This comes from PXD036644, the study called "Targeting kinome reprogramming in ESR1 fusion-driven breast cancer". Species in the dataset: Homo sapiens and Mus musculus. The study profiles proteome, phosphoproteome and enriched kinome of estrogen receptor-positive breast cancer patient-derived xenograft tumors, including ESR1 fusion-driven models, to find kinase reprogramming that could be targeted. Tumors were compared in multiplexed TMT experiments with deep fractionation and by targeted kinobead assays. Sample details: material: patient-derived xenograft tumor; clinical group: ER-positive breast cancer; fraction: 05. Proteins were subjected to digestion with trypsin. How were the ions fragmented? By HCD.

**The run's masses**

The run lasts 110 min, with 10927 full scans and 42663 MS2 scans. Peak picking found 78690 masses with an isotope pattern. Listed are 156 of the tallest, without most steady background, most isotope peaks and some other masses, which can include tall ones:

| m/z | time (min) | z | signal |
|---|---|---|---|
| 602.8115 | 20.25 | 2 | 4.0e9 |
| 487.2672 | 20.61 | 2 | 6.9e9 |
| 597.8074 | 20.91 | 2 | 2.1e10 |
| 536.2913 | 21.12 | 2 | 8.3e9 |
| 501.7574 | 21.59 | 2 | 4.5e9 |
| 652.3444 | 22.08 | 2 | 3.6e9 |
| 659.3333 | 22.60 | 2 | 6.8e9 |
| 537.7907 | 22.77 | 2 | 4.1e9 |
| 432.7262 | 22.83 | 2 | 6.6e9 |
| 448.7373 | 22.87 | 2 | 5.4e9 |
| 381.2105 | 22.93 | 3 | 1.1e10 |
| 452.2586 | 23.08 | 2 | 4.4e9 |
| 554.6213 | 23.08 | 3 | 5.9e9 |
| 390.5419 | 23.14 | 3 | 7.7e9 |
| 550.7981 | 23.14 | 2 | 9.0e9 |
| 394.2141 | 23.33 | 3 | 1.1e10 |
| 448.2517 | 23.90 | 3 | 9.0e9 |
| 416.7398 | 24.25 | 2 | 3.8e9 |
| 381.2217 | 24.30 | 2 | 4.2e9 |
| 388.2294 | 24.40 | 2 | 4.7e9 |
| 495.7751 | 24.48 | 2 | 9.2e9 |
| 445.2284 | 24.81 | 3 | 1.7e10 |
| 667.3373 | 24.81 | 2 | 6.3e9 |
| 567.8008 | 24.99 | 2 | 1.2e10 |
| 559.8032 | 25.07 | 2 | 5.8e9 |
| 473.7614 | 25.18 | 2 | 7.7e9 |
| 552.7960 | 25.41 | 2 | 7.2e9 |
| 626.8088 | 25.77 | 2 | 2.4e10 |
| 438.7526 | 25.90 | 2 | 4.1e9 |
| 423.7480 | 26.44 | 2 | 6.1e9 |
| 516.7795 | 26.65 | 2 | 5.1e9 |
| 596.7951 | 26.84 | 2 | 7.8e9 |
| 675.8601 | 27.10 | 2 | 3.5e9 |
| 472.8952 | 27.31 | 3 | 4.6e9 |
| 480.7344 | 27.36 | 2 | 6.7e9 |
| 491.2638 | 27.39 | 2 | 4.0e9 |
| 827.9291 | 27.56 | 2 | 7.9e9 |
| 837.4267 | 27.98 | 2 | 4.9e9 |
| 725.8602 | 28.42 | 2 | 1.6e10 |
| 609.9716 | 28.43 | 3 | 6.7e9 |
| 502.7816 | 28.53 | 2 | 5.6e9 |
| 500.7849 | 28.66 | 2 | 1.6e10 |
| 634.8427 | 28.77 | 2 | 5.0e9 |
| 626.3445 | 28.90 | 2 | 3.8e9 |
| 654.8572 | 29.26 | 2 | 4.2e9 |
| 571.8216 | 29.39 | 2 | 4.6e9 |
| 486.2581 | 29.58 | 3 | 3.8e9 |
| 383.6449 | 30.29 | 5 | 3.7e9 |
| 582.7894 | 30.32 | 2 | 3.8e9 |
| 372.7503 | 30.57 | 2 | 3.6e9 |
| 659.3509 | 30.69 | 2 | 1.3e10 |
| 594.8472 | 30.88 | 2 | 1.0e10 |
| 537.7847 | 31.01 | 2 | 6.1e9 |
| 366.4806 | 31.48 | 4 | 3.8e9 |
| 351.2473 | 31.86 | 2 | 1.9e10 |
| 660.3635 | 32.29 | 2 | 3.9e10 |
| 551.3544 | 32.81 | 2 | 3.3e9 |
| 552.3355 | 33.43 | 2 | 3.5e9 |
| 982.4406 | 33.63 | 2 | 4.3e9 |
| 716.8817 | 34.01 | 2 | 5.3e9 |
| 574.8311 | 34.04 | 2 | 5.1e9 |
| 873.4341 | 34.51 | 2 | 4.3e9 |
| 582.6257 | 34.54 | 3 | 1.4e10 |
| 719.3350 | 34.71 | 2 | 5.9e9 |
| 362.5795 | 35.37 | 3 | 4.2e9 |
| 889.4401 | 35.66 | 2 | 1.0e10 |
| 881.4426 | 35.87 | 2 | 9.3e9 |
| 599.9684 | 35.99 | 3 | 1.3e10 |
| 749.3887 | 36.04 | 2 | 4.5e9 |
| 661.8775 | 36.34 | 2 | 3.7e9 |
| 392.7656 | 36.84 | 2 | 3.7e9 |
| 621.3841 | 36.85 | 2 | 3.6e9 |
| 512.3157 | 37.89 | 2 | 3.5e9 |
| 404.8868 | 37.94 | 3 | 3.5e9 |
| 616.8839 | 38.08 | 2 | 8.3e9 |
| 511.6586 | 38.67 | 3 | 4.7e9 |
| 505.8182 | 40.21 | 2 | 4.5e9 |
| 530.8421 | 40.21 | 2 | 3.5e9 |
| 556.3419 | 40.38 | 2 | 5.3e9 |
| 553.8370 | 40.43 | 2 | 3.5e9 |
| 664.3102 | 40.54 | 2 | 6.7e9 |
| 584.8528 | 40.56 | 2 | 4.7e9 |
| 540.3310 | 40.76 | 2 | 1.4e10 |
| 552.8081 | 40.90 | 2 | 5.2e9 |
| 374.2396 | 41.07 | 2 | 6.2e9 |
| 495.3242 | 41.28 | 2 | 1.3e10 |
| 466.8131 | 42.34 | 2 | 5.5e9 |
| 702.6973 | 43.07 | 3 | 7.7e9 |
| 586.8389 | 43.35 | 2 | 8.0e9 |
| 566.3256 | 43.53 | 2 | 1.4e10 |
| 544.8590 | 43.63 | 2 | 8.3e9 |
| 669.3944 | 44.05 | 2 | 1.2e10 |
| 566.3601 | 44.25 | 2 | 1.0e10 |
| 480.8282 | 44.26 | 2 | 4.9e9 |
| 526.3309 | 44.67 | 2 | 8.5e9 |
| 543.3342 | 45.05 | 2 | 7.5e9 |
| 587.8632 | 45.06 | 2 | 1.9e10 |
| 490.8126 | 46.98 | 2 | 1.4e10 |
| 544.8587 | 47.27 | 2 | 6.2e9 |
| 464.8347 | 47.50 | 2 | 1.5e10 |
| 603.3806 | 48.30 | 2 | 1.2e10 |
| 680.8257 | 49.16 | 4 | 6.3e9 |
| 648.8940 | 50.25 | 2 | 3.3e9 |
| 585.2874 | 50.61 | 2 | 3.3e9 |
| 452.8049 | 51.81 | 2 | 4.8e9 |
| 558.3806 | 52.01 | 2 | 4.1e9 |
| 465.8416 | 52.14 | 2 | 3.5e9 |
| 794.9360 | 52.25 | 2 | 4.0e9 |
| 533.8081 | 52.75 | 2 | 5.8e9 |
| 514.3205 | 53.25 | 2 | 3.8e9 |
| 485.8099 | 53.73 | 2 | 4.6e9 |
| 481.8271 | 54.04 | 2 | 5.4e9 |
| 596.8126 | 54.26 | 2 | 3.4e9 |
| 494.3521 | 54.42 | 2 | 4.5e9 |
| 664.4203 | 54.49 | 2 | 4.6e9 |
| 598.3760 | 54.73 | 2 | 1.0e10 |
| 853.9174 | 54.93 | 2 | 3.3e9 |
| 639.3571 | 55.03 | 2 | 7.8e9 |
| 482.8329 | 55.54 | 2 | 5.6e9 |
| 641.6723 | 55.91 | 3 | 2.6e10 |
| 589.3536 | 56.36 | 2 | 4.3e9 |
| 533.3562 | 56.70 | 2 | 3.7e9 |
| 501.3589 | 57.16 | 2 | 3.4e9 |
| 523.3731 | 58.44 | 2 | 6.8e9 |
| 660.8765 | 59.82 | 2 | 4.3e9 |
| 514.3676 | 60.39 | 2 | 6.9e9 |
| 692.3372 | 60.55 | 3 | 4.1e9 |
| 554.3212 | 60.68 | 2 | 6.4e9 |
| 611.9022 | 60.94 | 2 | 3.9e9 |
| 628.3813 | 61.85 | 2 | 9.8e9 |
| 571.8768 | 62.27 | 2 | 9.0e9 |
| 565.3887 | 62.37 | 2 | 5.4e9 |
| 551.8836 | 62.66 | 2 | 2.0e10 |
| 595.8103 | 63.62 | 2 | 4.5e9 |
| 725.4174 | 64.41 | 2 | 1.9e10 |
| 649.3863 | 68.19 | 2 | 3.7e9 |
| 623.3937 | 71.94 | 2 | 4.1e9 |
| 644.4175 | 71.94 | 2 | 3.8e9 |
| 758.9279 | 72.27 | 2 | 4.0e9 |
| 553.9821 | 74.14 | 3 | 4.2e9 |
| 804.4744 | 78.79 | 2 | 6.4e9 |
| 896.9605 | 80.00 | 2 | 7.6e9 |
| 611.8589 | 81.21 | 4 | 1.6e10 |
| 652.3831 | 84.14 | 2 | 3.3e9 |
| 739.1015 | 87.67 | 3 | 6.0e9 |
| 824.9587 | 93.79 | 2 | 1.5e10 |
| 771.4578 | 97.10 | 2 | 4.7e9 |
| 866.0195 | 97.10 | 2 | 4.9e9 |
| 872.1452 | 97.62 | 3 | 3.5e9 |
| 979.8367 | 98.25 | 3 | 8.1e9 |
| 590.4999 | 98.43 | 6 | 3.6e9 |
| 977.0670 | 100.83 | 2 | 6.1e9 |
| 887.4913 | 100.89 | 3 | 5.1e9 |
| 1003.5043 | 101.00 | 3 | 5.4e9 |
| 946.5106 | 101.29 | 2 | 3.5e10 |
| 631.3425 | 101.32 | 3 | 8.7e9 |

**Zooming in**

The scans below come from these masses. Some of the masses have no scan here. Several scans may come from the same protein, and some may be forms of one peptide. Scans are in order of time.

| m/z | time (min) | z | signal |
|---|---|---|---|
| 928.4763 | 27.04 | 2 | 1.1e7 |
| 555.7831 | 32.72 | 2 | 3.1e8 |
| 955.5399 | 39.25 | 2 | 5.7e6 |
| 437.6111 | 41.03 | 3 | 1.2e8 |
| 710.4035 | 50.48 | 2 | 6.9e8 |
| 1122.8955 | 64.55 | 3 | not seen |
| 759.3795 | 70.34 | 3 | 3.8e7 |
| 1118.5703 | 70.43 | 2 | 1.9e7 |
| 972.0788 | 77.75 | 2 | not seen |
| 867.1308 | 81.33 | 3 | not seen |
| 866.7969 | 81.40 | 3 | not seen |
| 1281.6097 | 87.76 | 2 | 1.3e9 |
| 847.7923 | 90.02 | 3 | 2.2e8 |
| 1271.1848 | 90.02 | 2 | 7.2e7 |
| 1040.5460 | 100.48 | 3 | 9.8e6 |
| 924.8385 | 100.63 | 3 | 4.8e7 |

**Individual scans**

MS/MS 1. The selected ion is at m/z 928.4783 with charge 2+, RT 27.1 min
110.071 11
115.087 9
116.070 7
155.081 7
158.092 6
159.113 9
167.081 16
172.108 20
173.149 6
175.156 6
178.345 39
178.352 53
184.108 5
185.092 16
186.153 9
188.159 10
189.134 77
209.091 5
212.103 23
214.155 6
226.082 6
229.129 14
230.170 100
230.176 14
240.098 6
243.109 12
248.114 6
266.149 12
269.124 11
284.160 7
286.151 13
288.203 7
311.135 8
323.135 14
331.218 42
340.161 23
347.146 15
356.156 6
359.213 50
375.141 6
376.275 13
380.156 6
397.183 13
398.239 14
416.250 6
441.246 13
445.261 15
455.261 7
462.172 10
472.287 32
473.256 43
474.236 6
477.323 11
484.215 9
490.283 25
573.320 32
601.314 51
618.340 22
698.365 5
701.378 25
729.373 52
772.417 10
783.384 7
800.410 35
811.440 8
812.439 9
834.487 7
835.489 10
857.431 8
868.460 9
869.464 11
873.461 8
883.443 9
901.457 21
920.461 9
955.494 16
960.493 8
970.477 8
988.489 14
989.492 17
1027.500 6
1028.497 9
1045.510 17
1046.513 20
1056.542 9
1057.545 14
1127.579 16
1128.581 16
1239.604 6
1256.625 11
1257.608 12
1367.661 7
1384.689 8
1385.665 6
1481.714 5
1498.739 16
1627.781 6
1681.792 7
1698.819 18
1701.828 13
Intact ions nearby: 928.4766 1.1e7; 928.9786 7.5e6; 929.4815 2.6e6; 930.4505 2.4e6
Best candidate: (+229.16)-ENQQATSGPNQPSVR(+14.02)
Confidence: strong
Source protein: Y-box-binding protein 3 (YBX3, P16989)
Fragment assignments: 189.13 y1, 288.20 y2, 472.29 y4, 811.44 y7, 868.46 y8, 955.49 y9, 1056.54 y10, 1127.58 y11, 359.21 b1, 473.26 b2, 601.31 b3, 729.37 b4, 800.41 b5, 901.46 b6, 988.49 b7, 1045.51 b8, 1481.71 b12, 172.11 y1-NH3, 455.26 y4-NH3, 783.38 b5-NH3, 883.44 b6-H2O, 970.48 b7-H2O, 1027.50 b8-H2O, 331.22 a1, 445.26 a2, 573.32 a3, 701.38 a4, 772.42 a5, 873.46 a6, 960.49 a7, 155.08 internal GP, 167.08 internal PS-H2O, 184.11 internal PN-CO, 185.09 internal PS, 212.10 internal PN, 243.11 internal NQ, 266.15 internal PSV-H2O, 269.12 internal GPN, 284.16 internal PSV, 340.16 internal PNQ, 356.16 internal SGPN, 397.18 internal GPNQ, 230.17 cleaved tag, 989.49 b7 isotope, 1046.51 b8 isotope, 1128.58 y11 isotope

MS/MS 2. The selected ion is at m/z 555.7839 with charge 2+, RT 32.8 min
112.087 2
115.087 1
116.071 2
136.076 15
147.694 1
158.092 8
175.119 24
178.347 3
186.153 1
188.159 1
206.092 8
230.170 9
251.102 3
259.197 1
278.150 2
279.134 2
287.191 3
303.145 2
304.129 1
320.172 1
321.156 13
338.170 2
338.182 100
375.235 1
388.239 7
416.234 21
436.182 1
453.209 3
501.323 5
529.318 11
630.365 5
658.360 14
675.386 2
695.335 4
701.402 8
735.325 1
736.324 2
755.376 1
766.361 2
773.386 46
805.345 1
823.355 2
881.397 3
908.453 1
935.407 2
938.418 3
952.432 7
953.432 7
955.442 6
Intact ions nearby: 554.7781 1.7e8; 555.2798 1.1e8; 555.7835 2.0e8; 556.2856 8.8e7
Best candidate: (+229.16)-GEIEDYR
Confidence: very strong
Source protein: Polyribonucleotide nucleotidyltransferase 1, mitochondrial (PNPT1, Q8TCS8)
Fragment assignments: 175.12 y1, 338.18 y2, 453.21 y3, 695.34 y5, 287.19 b1, 416.23 b2, 529.32 b3, 658.36 b4, 773.39 b5, 158.09 y1-NH3, 320.17 y2-H2O, 321.16 y2-NH3, 436.18 y3-NH3, 755.38 b5-H2O, 259.20 a1, 388.24 a2, 501.32 a3, 630.37 a4, 112.09 immonium R-NH3, 136.08 immonium Y, 230.17 cleaved tag

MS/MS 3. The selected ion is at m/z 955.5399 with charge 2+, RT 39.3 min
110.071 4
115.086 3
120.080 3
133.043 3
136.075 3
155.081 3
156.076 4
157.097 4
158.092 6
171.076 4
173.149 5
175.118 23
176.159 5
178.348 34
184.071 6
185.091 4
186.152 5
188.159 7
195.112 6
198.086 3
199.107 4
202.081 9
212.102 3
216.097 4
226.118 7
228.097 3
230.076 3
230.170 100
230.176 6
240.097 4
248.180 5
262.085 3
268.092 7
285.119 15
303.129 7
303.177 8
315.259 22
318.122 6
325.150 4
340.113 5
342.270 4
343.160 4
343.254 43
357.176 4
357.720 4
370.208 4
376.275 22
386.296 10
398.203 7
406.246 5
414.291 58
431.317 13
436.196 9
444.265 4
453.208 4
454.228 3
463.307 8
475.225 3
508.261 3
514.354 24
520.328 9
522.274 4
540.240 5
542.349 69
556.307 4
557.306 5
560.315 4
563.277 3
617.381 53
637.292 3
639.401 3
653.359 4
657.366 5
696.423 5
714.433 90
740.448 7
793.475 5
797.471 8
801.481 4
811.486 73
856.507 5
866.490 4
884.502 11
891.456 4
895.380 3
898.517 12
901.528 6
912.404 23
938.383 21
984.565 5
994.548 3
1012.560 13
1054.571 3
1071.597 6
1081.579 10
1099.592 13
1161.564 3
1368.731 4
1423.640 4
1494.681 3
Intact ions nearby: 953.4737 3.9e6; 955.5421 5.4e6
Best candidate: (+229.16)-LAQPTGSQSPPPGSK(+229.16)
Confidence: very strong
Source protein: FAST kinase domain-containing protein 4 (TBRG4, Q969Z0)
Fragment assignments: 376.28 y1, 463.31 y2, 520.33 y3, 617.38 y4, 714.43 y5, 811.49 y6, 898.52 y7, 557.31 y9++, 1368.73 y12, 343.25 b1, 414.29 b2, 542.35 b3, 639.40 b4, 740.45 b5, 797.47 b6, 884.50 b7, 1012.56 b8, 1099.59 b9, 696.42 y5-H2O, 793.48 y6-H2O, 866.49 b7-H2O, 994.55 b8-H2O, 1081.58 b9-H2O, 315.26 a1, 386.30 a2, 514.35 a3, 856.51 a7, 984.57 a8, 1071.60 a9, 155.08 internal PG, 157.10 internal SP-CO, 185.09 internal SP, 195.11 internal PP, 198.09 internal SQ-H2O, 199.11 internal PT, 216.10 internal SQ, 226.12 internal QP, 285.12 internal SQS-H2O, 303.13 internal SQS, 343.16 internal PTGS, 398.20 internal AQPT, 230.17 cleaved tag

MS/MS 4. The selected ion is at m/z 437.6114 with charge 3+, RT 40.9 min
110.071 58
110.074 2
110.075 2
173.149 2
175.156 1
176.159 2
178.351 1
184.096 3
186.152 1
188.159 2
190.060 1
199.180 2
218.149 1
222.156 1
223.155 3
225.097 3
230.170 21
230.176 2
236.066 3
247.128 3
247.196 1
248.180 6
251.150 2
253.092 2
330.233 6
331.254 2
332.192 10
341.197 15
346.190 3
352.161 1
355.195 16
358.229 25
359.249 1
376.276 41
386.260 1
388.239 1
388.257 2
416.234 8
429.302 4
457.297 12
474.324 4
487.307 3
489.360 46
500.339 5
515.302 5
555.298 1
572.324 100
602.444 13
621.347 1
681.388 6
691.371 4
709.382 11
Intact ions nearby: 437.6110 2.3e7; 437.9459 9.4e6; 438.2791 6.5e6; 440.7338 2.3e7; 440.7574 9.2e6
Best candidate: (+229.16)-QVDHLIK(+229.16)
Confidence: very strong
Source protein: FAST kinase domain-containing protein 4 (TBRG4, Q969Z0)
Fragment assignments: 376.28 y1, 489.36 y2, 602.44 y3, 358.23 b1, 457.30 b2, 572.32 b3, 709.38 b4, 355.20 b4++, 359.25 y1-NH3, 555.30 b3-NH3, 691.37 b4-H2O, 346.19 b4-H2O++, 330.23 a1, 429.30 a2, 681.39 a4, 223.16 internal HL-CO, 225.10 internal DH-CO, 251.15 internal HL, 253.09 internal DH, 352.16 internal VDH, 110.07 immonium H, 230.17 cleaved tag

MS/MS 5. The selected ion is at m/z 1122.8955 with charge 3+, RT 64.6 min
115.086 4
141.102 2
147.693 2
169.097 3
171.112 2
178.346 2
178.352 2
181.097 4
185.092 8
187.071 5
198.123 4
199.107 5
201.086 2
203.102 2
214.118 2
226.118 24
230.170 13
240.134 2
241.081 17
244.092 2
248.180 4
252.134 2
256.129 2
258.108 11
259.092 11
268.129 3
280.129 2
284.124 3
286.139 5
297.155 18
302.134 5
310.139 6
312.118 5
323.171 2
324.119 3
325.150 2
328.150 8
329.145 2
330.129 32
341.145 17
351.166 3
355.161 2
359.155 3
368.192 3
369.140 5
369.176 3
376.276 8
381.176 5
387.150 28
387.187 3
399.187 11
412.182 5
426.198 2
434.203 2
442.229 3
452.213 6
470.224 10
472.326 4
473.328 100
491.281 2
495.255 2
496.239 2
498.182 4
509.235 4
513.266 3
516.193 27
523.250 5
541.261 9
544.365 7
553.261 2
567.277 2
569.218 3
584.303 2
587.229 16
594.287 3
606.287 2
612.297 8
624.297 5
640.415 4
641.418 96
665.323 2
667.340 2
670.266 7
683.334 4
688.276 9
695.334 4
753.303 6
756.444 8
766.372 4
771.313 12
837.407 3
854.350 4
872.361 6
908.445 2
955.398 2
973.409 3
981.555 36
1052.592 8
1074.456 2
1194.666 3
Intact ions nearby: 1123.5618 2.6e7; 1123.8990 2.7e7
Best candidate: (+42.01)-SEAGEATTTTTTTLPQAPTEAAAAAPQDPAPK(+229.16)
Confidence: strong
Source protein: Y-box-binding protein 3 (YBX3, P16989)
Fragment assignments: 376.28 y1, 473.33 y2, 544.37 y3, 641.42 y4, 756.44 y5, 981.56 y7, 491.28 y7++, 1052.59 y8, 1194.67 y10, 259.09 b2, 330.13 b3, 387.15 b4, 516.19 b5, 587.23 b6, 688.28 b7, 241.08 b2-H2O, 312.12 b3-H2O, 369.14 b4-H2O, 498.18 b5-H2O, 569.22 b6-H2O, 670.27 b7-H2O, 771.31 b8-H2O, 872.36 b9-H2O, 973.41 b10-H2O, 1074.46 b11-H2O, 302.13 a3, 359.16 a4, 141.10 internal AP-CO, 169.10 internal AP, 171.11 internal PT-CO, 181.10 internal PT-H2O, 185.09 internal TT-H2O, 187.07 internal GE, 198.12 internal PQ-CO, 199.11 internal PT, 201.09 internal EA, 203.10 internal TT, 214.12 internal AAA, 226.12 internal PQ, 240.13 internal AAP, 244.09 internal QD, 258.11 internal EAG, 284.12 internal DPA, 297.16 internal PQA, 310.14 internal PTE-H2O, 328.15 internal PTE, 329.15 internal AGEA, 341.15 internal PQD, 368.19 internal AAPQ, 381.18 internal DPAP, 399.19 internal APTE, 412.18 internal APQD, 470.22 internal PTEAA, 495.26 internal PQAPT, 509.24 internal PQDPA, 541.26 internal PTEAAA, 606.29 internal PQDPAP, 624.30 internal PQAPTE, 230.17 cleaved tag

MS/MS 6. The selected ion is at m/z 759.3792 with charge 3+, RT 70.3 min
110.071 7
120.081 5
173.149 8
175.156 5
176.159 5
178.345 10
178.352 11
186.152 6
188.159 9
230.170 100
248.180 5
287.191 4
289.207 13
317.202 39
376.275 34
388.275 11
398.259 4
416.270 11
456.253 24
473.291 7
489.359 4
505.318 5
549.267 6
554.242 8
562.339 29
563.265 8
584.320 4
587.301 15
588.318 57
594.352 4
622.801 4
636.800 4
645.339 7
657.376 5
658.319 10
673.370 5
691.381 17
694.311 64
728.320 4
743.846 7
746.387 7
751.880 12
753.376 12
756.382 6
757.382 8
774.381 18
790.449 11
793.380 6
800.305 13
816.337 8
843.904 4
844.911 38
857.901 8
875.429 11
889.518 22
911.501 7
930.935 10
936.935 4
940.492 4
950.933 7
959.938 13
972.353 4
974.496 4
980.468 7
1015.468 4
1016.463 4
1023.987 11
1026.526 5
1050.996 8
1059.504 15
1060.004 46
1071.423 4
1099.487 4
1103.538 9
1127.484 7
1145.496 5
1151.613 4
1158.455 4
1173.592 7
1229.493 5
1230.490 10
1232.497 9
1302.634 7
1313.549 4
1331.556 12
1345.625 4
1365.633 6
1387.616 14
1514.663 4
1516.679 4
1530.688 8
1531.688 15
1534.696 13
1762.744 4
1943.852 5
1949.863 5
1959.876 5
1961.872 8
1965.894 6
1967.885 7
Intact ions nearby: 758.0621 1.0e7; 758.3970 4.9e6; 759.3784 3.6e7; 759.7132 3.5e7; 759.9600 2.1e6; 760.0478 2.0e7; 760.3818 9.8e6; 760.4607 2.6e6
Best candidate: none found

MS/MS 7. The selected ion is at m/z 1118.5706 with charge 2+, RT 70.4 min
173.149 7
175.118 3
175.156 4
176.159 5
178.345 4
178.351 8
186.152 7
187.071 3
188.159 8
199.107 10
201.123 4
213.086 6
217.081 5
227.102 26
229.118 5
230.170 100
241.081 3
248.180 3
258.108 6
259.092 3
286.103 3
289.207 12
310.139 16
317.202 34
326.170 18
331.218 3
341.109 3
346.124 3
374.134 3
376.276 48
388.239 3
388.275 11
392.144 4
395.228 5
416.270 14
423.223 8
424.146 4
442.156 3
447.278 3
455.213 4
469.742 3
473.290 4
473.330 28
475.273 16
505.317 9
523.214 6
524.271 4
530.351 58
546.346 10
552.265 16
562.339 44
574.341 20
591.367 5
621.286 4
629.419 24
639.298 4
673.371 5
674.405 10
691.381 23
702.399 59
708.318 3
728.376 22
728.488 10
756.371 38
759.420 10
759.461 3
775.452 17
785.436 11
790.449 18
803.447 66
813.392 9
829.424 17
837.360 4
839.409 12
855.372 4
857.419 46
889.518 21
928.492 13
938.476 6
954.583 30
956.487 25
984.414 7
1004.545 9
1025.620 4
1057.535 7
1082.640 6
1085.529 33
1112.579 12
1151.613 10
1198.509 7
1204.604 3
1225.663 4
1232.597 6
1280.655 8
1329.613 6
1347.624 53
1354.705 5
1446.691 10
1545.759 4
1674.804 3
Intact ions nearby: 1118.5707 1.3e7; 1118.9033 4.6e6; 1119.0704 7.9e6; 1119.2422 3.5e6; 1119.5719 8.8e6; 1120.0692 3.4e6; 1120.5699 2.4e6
Best candidate: (+229.16)-SVGD(-18.01)GETVEFDVVEGEK(+229.16)
Confidence: moderate
Also possible: (+229.16)-SVGDGE(-18.01)TVEFDVVEGEK(+229.16) - very weak
The site of the modification is ambiguous.
Source protein: Y-box-binding protein 3 (YBX3, P16989) (or a close relative)
Fragment assignments (best match): 376.28 y1, 505.32 y2, 562.34 y3, 691.38 y4, 790.45 y5, 889.52 y6, 1004.55 y7, 1151.61 y8, 1280.66 y9, 317.20 b1, 416.27 b2, 473.29 b3, 756.37 b6, 857.42 b7, 956.49 b8, 1085.53 b9, 1232.60 b10, 1347.62 b11, 1446.69 b12, 1545.76 b13, 1674.80 b14, 673.37 y4-H2O, 839.41 b7-H2O, 938.48 b8-H2O, 1329.61 b11-H2O, 289.21 a1, 388.28 a2, 728.38 a6, 829.42 a7, 928.49 a8, 1057.54 a9, 1204.60 a10, 341.11 internal GD(-18.01)GE, 374.13 internal EFD-H2O, 392.14 internal EFD, 230.17 cleaved tag

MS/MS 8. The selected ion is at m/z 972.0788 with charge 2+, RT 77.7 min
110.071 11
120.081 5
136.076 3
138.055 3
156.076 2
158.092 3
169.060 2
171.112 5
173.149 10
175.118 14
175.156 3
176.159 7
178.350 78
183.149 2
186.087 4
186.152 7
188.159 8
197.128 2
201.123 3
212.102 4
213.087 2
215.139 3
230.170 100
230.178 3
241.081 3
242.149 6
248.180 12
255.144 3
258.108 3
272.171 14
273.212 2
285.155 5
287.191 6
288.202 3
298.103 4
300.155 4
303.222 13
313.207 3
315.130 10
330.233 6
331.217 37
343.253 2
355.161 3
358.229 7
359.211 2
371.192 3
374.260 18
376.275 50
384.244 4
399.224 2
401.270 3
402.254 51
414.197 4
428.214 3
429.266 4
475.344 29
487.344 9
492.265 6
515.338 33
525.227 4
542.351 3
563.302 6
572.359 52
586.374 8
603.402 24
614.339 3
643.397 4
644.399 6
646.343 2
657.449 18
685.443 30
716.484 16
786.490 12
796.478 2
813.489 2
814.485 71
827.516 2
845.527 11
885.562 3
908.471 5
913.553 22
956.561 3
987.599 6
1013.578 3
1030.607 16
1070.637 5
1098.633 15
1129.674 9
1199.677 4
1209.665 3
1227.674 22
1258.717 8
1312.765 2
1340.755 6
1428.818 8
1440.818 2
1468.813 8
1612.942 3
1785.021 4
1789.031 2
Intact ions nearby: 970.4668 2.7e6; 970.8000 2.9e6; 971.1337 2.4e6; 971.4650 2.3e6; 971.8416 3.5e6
Best candidate: (+229.16)-TALGLEVGQEIQVK(+229.16)
Confidence: very strong
Source protein: Polyribonucleotide nucleotidyltransferase 1, mitochondrial (PNPT1, Q8TCS8)
Fragment assignments: 376.28 y1, 475.34 y2, 603.40 y3, 716.48 y4, 845.53 y5, 1030.61 y7, 1129.67 y8, 1258.72 y9, 1428.82 y11, 1612.94 y13, 331.22 b1, 402.25 b2, 515.34 b3, 572.36 b4, 685.44 b5, 814.49 b6, 913.55 b7, 1098.63 b9, 1227.67 b10, 1340.76 b11, 1468.81 b12, 586.37 y3-NH3, 827.52 y5-H2O, 956.56 y6-NH3, 1013.58 y7-NH3, 384.24 b2-H2O, 796.48 b6-H2O, 1209.67 b10-H2O, 303.22 a1, 374.26 a2, 487.34 a3, 657.45 a5, 786.49 a6, 885.56 a7, 1070.64 a9, 1199.68 a10, 1312.77 a11, 1440.82 a12, 158.09 internal GQ-CO, 171.11 internal LG, 186.09 internal GQ, 242.15 internal IQ, 258.11 internal QE, 285.16 internal VGQ, 300.16 internal GLE, 315.13 internal GQE, 371.19 internal QEI, 399.22 internal GLEV, 414.20 internal EVGQ, 428.21 internal GQEI, 230.17 cleaved tag

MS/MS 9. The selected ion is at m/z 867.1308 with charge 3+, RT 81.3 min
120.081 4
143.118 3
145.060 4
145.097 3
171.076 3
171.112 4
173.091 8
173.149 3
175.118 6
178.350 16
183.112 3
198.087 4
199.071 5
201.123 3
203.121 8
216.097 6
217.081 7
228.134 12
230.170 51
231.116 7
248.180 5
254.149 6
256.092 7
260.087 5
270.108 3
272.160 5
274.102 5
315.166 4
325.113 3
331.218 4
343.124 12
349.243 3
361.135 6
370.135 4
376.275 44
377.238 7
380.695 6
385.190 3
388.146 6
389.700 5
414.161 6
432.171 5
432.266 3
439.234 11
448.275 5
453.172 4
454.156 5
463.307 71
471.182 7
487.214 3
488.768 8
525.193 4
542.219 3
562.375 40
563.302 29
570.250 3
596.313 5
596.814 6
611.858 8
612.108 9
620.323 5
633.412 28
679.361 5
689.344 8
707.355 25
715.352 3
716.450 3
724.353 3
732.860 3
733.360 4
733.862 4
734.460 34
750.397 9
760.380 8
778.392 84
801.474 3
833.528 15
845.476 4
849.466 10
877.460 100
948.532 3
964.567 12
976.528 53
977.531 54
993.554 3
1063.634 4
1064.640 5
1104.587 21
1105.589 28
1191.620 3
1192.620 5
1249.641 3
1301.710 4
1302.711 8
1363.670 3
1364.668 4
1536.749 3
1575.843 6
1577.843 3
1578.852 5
Best candidate: (+229.16)-FADGSAVVQSGDTAVMVTAVSK(+229.16) with an M+1 precursor
Confidence: strong
Source protein: Polyribonucleotide nucleotidyltransferase 1, mitochondrial (PNPT1, Q8TCS8)
Fragment assignments: 376.28 y1, 463.31 y2, 562.38 y3, 633.41 y4, 734.46 y5, 833.53 y6, 964.57 y7, 1063.63 y8, 377.24 b1, 448.28 b2, 563.30 b3, 620.32 b4, 707.36 b5, 778.39 b6, 877.46 b7, 976.53 b8, 1104.59 b9, 1191.62 b10, 1363.67 b12, 716.45 y5-H2O, 689.34 b5-H2O, 760.38 b6-H2O, 349.24 a1, 679.36 a5, 750.40 a6, 849.47 a7, 948.53 a8, 143.12 internal AV-CO, 145.06 internal GS, 145.10 internal TA-CO, 171.11 internal AV, 173.09 internal TA, 183.11 internal VT-H2O, 198.09 internal QS-H2O, 199.07 internal DT-H2O, 201.12 internal VT, 203.12 internal VM-CO, 216.10 internal QS, 217.08 internal DT, 228.13 internal VQ, 231.12 internal VM, 254.15 internal TAV-H2O, 256.09 internal GDT-H2O, 260.09 internal DGS, 272.16 internal TAV, 274.10 internal GDT, 315.17 internal VQS, 361.14 internal SGDT, 388.15 internal QSGD, 120.08 immonium F, 230.17 cleaved tag, 977.53 b8 isotope, 1064.64 y8 isotope, 1105.59 b9 isotope, 1192.62 b10 isotope, 1364.67 b12 isotope

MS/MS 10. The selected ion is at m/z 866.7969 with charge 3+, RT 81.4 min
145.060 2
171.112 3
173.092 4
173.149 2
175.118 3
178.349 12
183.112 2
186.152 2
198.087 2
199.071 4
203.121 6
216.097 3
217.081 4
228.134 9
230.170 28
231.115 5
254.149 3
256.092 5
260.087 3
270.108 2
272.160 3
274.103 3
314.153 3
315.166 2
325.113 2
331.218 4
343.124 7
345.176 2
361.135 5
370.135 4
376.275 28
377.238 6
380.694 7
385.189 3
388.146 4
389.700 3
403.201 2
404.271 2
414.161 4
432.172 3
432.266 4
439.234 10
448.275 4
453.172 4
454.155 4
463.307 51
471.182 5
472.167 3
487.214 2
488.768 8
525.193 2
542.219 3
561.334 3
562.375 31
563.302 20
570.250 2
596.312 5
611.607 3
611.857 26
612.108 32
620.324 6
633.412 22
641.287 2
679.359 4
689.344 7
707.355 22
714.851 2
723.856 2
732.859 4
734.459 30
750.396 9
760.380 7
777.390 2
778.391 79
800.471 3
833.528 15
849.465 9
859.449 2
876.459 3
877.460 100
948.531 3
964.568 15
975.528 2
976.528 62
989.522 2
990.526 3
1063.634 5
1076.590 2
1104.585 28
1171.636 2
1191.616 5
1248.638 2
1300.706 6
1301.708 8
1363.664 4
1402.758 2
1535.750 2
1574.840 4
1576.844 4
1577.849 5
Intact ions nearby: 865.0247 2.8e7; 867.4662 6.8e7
Best candidate: (+229.16)-FADGSAVVQSGDTAVMVTAVSK(+229.16)
Confidence: very strong
Source protein: Polyribonucleotide nucleotidyltransferase 1, mitochondrial (PNPT1, Q8TCS8)
Fragment assignments: 376.28 y1, 463.31 y2, 562.38 y3, 633.41 y4, 734.46 y5, 833.53 y6, 964.57 y7, 1063.63 y8, 377.24 b1, 448.28 b2, 563.30 b3, 620.32 b4, 707.36 b5, 778.39 b6, 877.46 b7, 976.53 b8, 1104.59 b9, 1191.62 b10, 1248.64 b11, 1363.66 b12, 1535.75 b14, 689.34 b5-H2O, 760.38 b6-H2O, 859.45 b7-H2O, 679.36 a5, 750.40 a6, 849.47 a7, 948.53 a8, 1076.59 a9, 145.06 internal GS, 171.11 internal AV, 173.09 internal TA, 198.09 internal QS-H2O, 199.07 internal DT-H2O, 203.12 internal VM-CO, 216.10 internal QS, 217.08 internal DT, 228.13 internal VQ, 231.12 internal VM, 254.15 internal TAV-H2O, 256.09 internal GDT-H2O, 260.09 internal DGS, 272.16 internal TAV, 274.10 internal GDT, 315.17 internal VQS, 361.14 internal SGDT, 388.15 internal QSGD, 403.20 internal TAVM, 230.17 cleaved tag

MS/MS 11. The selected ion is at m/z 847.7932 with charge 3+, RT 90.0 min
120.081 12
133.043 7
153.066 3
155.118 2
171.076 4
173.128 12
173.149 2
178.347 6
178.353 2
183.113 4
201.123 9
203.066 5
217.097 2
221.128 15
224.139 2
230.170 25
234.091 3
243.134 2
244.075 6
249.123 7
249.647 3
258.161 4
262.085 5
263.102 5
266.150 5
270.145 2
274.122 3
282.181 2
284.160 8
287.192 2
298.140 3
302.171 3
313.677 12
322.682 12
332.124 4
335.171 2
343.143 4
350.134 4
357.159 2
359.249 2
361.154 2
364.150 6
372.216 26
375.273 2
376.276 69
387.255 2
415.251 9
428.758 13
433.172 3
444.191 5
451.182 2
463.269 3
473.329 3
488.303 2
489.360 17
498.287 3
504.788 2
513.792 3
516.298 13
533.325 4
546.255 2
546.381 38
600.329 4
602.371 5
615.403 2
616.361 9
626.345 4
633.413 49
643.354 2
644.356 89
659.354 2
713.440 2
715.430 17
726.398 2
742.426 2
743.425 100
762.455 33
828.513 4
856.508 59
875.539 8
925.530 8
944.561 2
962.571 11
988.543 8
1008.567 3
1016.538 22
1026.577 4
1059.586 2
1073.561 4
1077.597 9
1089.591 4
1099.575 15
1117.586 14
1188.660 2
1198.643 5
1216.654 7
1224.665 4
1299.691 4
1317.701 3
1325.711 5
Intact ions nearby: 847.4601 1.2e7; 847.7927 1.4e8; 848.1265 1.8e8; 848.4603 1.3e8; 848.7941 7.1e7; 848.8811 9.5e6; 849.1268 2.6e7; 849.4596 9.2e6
Best candidate: (+229.16)-GQTQVLC(+57.02)TVTFDSLESGIK(+229.16)
Confidence: very strong
Source protein: Polyribonucleotide nucleotidyltransferase 1, mitochondrial (PNPT1, Q8TCS8)
Fragment assignments: 376.28 y1, 489.36 y2, 546.38 y3, 633.41 y4, 762.46 y5, 875.54 y6, 962.57 y7, 1077.60 y8, 1224.67 y9, 1325.71 y10, 287.19 b1, 415.25 b2, 516.30 b3, 644.36 b4, 743.43 b5, 856.51 b6, 1016.54 b7, 1117.59 b8, 1216.65 b9, 1317.70 b10, 359.25 y1-NH3, 615.40 y4-H2O, 944.56 y7-H2O, 1059.59 y8-H2O, 498.29 b3-H2O, 626.35 b4-H2O, 726.40 b5-NH3, 1099.58 b8-H2O, 1198.64 b9-H2O, 1299.69 b10-H2O, 387.26 a2, 488.30 a3, 616.36 a4, 715.43 a5, 828.51 a6, 988.54 a7, 1089.59 a8, 1188.66 a9, 173.13 internal TV-CO, 183.11 internal TV-H2O, 201.12 internal TV, 203.07 internal DS, 221.13 internal TF-CO, 234.09 internal C(+57.02)T-CO, 243.13 internal LE, 244.08 internal C(+57.02)T-H2O, 249.12 internal TF, 262.09 internal C(+57.02)T, 263.10 internal FD, 274.12 internal LC(+57.02), 284.16 internal TVT-H2O, 302.17 internal TVT, 332.12 internal FDS-H2O, 343.14 internal C(+57.02)TV-H2O, 350.13 internal FDS, 361.15 internal C(+57.02)TV, 364.15 internal TFD, 451.18 internal TFDS, 120.08 immonium F, 133.04 immonium C(cam), 230.17 cleaved tag

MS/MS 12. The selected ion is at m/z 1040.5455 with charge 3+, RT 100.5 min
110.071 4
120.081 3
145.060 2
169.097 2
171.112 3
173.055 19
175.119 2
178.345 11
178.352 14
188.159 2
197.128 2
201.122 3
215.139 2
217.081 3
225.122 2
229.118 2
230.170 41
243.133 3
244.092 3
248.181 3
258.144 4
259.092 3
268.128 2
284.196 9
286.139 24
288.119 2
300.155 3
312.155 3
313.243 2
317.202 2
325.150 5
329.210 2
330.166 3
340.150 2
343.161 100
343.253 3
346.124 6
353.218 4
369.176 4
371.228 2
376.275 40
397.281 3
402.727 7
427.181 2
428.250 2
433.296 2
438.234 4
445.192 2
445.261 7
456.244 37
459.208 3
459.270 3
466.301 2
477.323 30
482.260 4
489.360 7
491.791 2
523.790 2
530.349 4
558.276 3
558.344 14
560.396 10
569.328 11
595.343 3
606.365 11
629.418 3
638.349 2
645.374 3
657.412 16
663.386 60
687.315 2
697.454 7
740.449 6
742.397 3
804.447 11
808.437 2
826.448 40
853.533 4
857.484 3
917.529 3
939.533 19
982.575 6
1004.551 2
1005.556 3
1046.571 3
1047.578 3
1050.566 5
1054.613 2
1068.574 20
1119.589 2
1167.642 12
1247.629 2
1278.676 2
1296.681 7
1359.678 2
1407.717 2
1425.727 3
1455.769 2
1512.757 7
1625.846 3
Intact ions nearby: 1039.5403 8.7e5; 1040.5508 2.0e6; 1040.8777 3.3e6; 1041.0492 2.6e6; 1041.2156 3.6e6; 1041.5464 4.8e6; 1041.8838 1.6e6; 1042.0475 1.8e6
Best candidate: (+229.16)-SQIVM(+15.99)LEASAENILQQDFC(+57.02)HAIK(+229.16)
Confidence: very strong
Source protein: Polyribonucleotide nucleotidyltransferase 1, mitochondrial (PNPT1, Q8TCS8)
Fragment assignments: 376.28 y1, 489.36 y2, 560.40 y3, 697.45 y4, 857.48 y5, 1004.55 y6, 1119.59 y7, 1247.63 y8, 317.20 b1, 445.26 b2, 558.34 b3, 657.41 b4, 804.45 b5, 917.53 b6, 1046.57 b7, 740.45 b5-CH4SO, 853.53 b6-CH4SO, 982.58 b7-CH4SO, 530.35 a3, 629.42 a4, 110.07 immonium H, 120.08 immonium F, 230.17 cleaved tag, 1005.56 y6 isotope, 1047.58 b7 isotope

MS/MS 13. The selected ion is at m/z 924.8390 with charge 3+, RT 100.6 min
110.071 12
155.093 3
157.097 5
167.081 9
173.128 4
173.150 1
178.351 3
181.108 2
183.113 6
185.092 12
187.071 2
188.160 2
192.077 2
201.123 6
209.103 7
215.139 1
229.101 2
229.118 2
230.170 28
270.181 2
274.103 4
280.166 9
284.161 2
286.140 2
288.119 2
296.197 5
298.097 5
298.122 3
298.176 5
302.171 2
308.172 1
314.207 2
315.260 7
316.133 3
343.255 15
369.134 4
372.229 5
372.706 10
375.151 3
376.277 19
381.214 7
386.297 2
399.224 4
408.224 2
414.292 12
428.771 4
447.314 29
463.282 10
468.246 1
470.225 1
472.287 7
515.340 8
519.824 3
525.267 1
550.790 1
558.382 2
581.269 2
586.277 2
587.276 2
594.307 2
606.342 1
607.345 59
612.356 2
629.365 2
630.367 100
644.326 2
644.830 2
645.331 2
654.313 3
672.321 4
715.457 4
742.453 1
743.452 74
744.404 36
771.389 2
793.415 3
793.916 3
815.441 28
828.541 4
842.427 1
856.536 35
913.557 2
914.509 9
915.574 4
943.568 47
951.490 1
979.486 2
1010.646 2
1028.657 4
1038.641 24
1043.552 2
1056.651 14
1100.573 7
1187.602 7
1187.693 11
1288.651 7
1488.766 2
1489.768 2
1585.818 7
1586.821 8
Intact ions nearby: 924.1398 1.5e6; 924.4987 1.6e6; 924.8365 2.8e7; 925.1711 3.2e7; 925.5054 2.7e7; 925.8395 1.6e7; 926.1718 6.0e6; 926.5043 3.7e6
Best candidate: (+229.16)-LATDLLSLMPSLTSGEVAHC(+57.02)AK(+229.16)
Confidence: very strong
Source protein: FAST kinase domain-containing protein 4 (TBRG4, Q969Z0)
Fragment assignments: 376.28 y1, 447.31 y2, 607.35 y3, 744.40 y4, 372.71 y4++, 815.44 y5, 408.22 y5++, 914.51 y6, 1043.55 y7, 1100.57 y8, 550.79 y8++, 1187.60 y9, 594.31 y9++, 1288.65 y10, 644.83 y10++, 1488.77 y12, 1585.82 y13, 793.42 y13++, 343.26 b1, 414.29 b2, 515.34 b3, 630.37 b4, 743.45 b5, 856.54 b6, 943.57 b7, 1056.65 b8, 1187.69 b9, 612.36 b4-H2O, 1038.64 b8-H2O, 315.26 a1, 386.30 a2, 715.46 a5, 828.54 a6, 915.57 a7, 1028.66 a8, 157.10 internal PS-CO, 167.08 internal PS-H2O, 173.13 internal LS-CO, 181.11 internal AH-CO, 183.11 internal LS-H2O, 185.09 internal PS, 187.07 internal GE, 201.12 internal LS, 209.10 internal AH, 215.14 internal LT, 229.10 internal MP, 229.12 internal DL, 274.10 internal SGE, 280.17 internal PSL-H2O, 284.16 internal SLT-H2O, 286.14 internal GEV, 288.12 internal ATD, 296.20 internal LLS-H2O, 298.10 internal HC(+57.02), 298.12 internal MPS-H2O, 298.18 internal PSL, 302.17 internal SLT, 308.17 internal VAH, 314.21 internal LLS, 316.13 internal MPS, 369.13 internal AHC(+57.02), 375.15 internal TSGE, 399.22 internal PSLT, 110.07 immonium H, 230.17 cleaved tag, 645.33 y10++ isotope, 793.92 y13++ isotope, 1489.77 y12 isotope, 1586.82 y13 isotope

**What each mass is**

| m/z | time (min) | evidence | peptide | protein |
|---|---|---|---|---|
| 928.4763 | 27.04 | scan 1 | (+229.16)-ENQQATSGPNQPSVR(+14.02) | YBX3 |
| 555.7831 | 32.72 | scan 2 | (+229.16)-GEIEDYR | PNPT1 |
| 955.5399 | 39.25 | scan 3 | (+229.16)-LAQPTGSQSPPPGSK(+229.16) | TBRG4 |
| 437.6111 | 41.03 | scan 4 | (+229.16)-QVDHLIK(+229.16) | TBRG4 |
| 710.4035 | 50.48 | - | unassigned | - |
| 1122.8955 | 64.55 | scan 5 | (+42.01)-SEAGEATTTTTTTLPQAPTEAAAAAPQDPAPK(+229.16) | YBX3 |
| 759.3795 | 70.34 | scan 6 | unassigned | - |
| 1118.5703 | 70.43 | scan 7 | (+229.16)-SVGD(-18.01)GETVEFDVVEGEK(+229.16) (site uncertain) | YBX3 (or a close relative) |
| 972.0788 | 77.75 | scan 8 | (+229.16)-TALGLEVGQEIQVK(+229.16) | PNPT1 |
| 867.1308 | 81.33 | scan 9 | (+229.16)-FADGSAVVQSGDTAVMVTAVSK(+229.16) with an M+1 precursor | PNPT1 |
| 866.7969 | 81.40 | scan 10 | (+229.16)-FADGSAVVQSGDTAVMVTAVSK(+229.16) | PNPT1 |
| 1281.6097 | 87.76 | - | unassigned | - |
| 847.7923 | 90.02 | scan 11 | (+229.16)-GQTQVLC(+57.02)TVTFDSLESGIK(+229.16) | PNPT1 |
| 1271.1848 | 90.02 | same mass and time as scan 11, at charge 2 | (+229.16)-GQTQVLC(+57.02)TVTFDSLESGIK(+229.16) | PNPT1 |
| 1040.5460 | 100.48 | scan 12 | (+229.16)-SQIVM(+15.99)LEASAENILQQDFC(+57.02)HAIK(+229.16) | PNPT1 |
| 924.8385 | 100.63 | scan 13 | (+229.16)-LATDLLSLMPSLTSGEVAHC(+57.02)AK(+229.16) | TBRG4 |

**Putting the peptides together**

- Scans 1, 5 and 7: 3 peptides of Y-box-binding protein 3 (YBX3, P16989). These scans cover residues 2-33, 134-150 and 312-326 of its 372 residues. 1 of the peptides could also come from a close relative.
- Scans 2, 8, 9, 10, 11 and 12: 5 peptides of Polyribonucleotide nucleotidyltransferase 1, mitochondrial (PNPT1, Q8TCS8). These scans cover residues 66-87, 224-246, 389-407, 522-528 and 721-734 of its 783 residues.
- Scans 3, 4 and 13: 3 peptides of FAST kinase domain-containing protein 4 (TBRG4, Q969Z0). These scans cover residues 71-77, 316-337 and 545-559 of its 631 residues.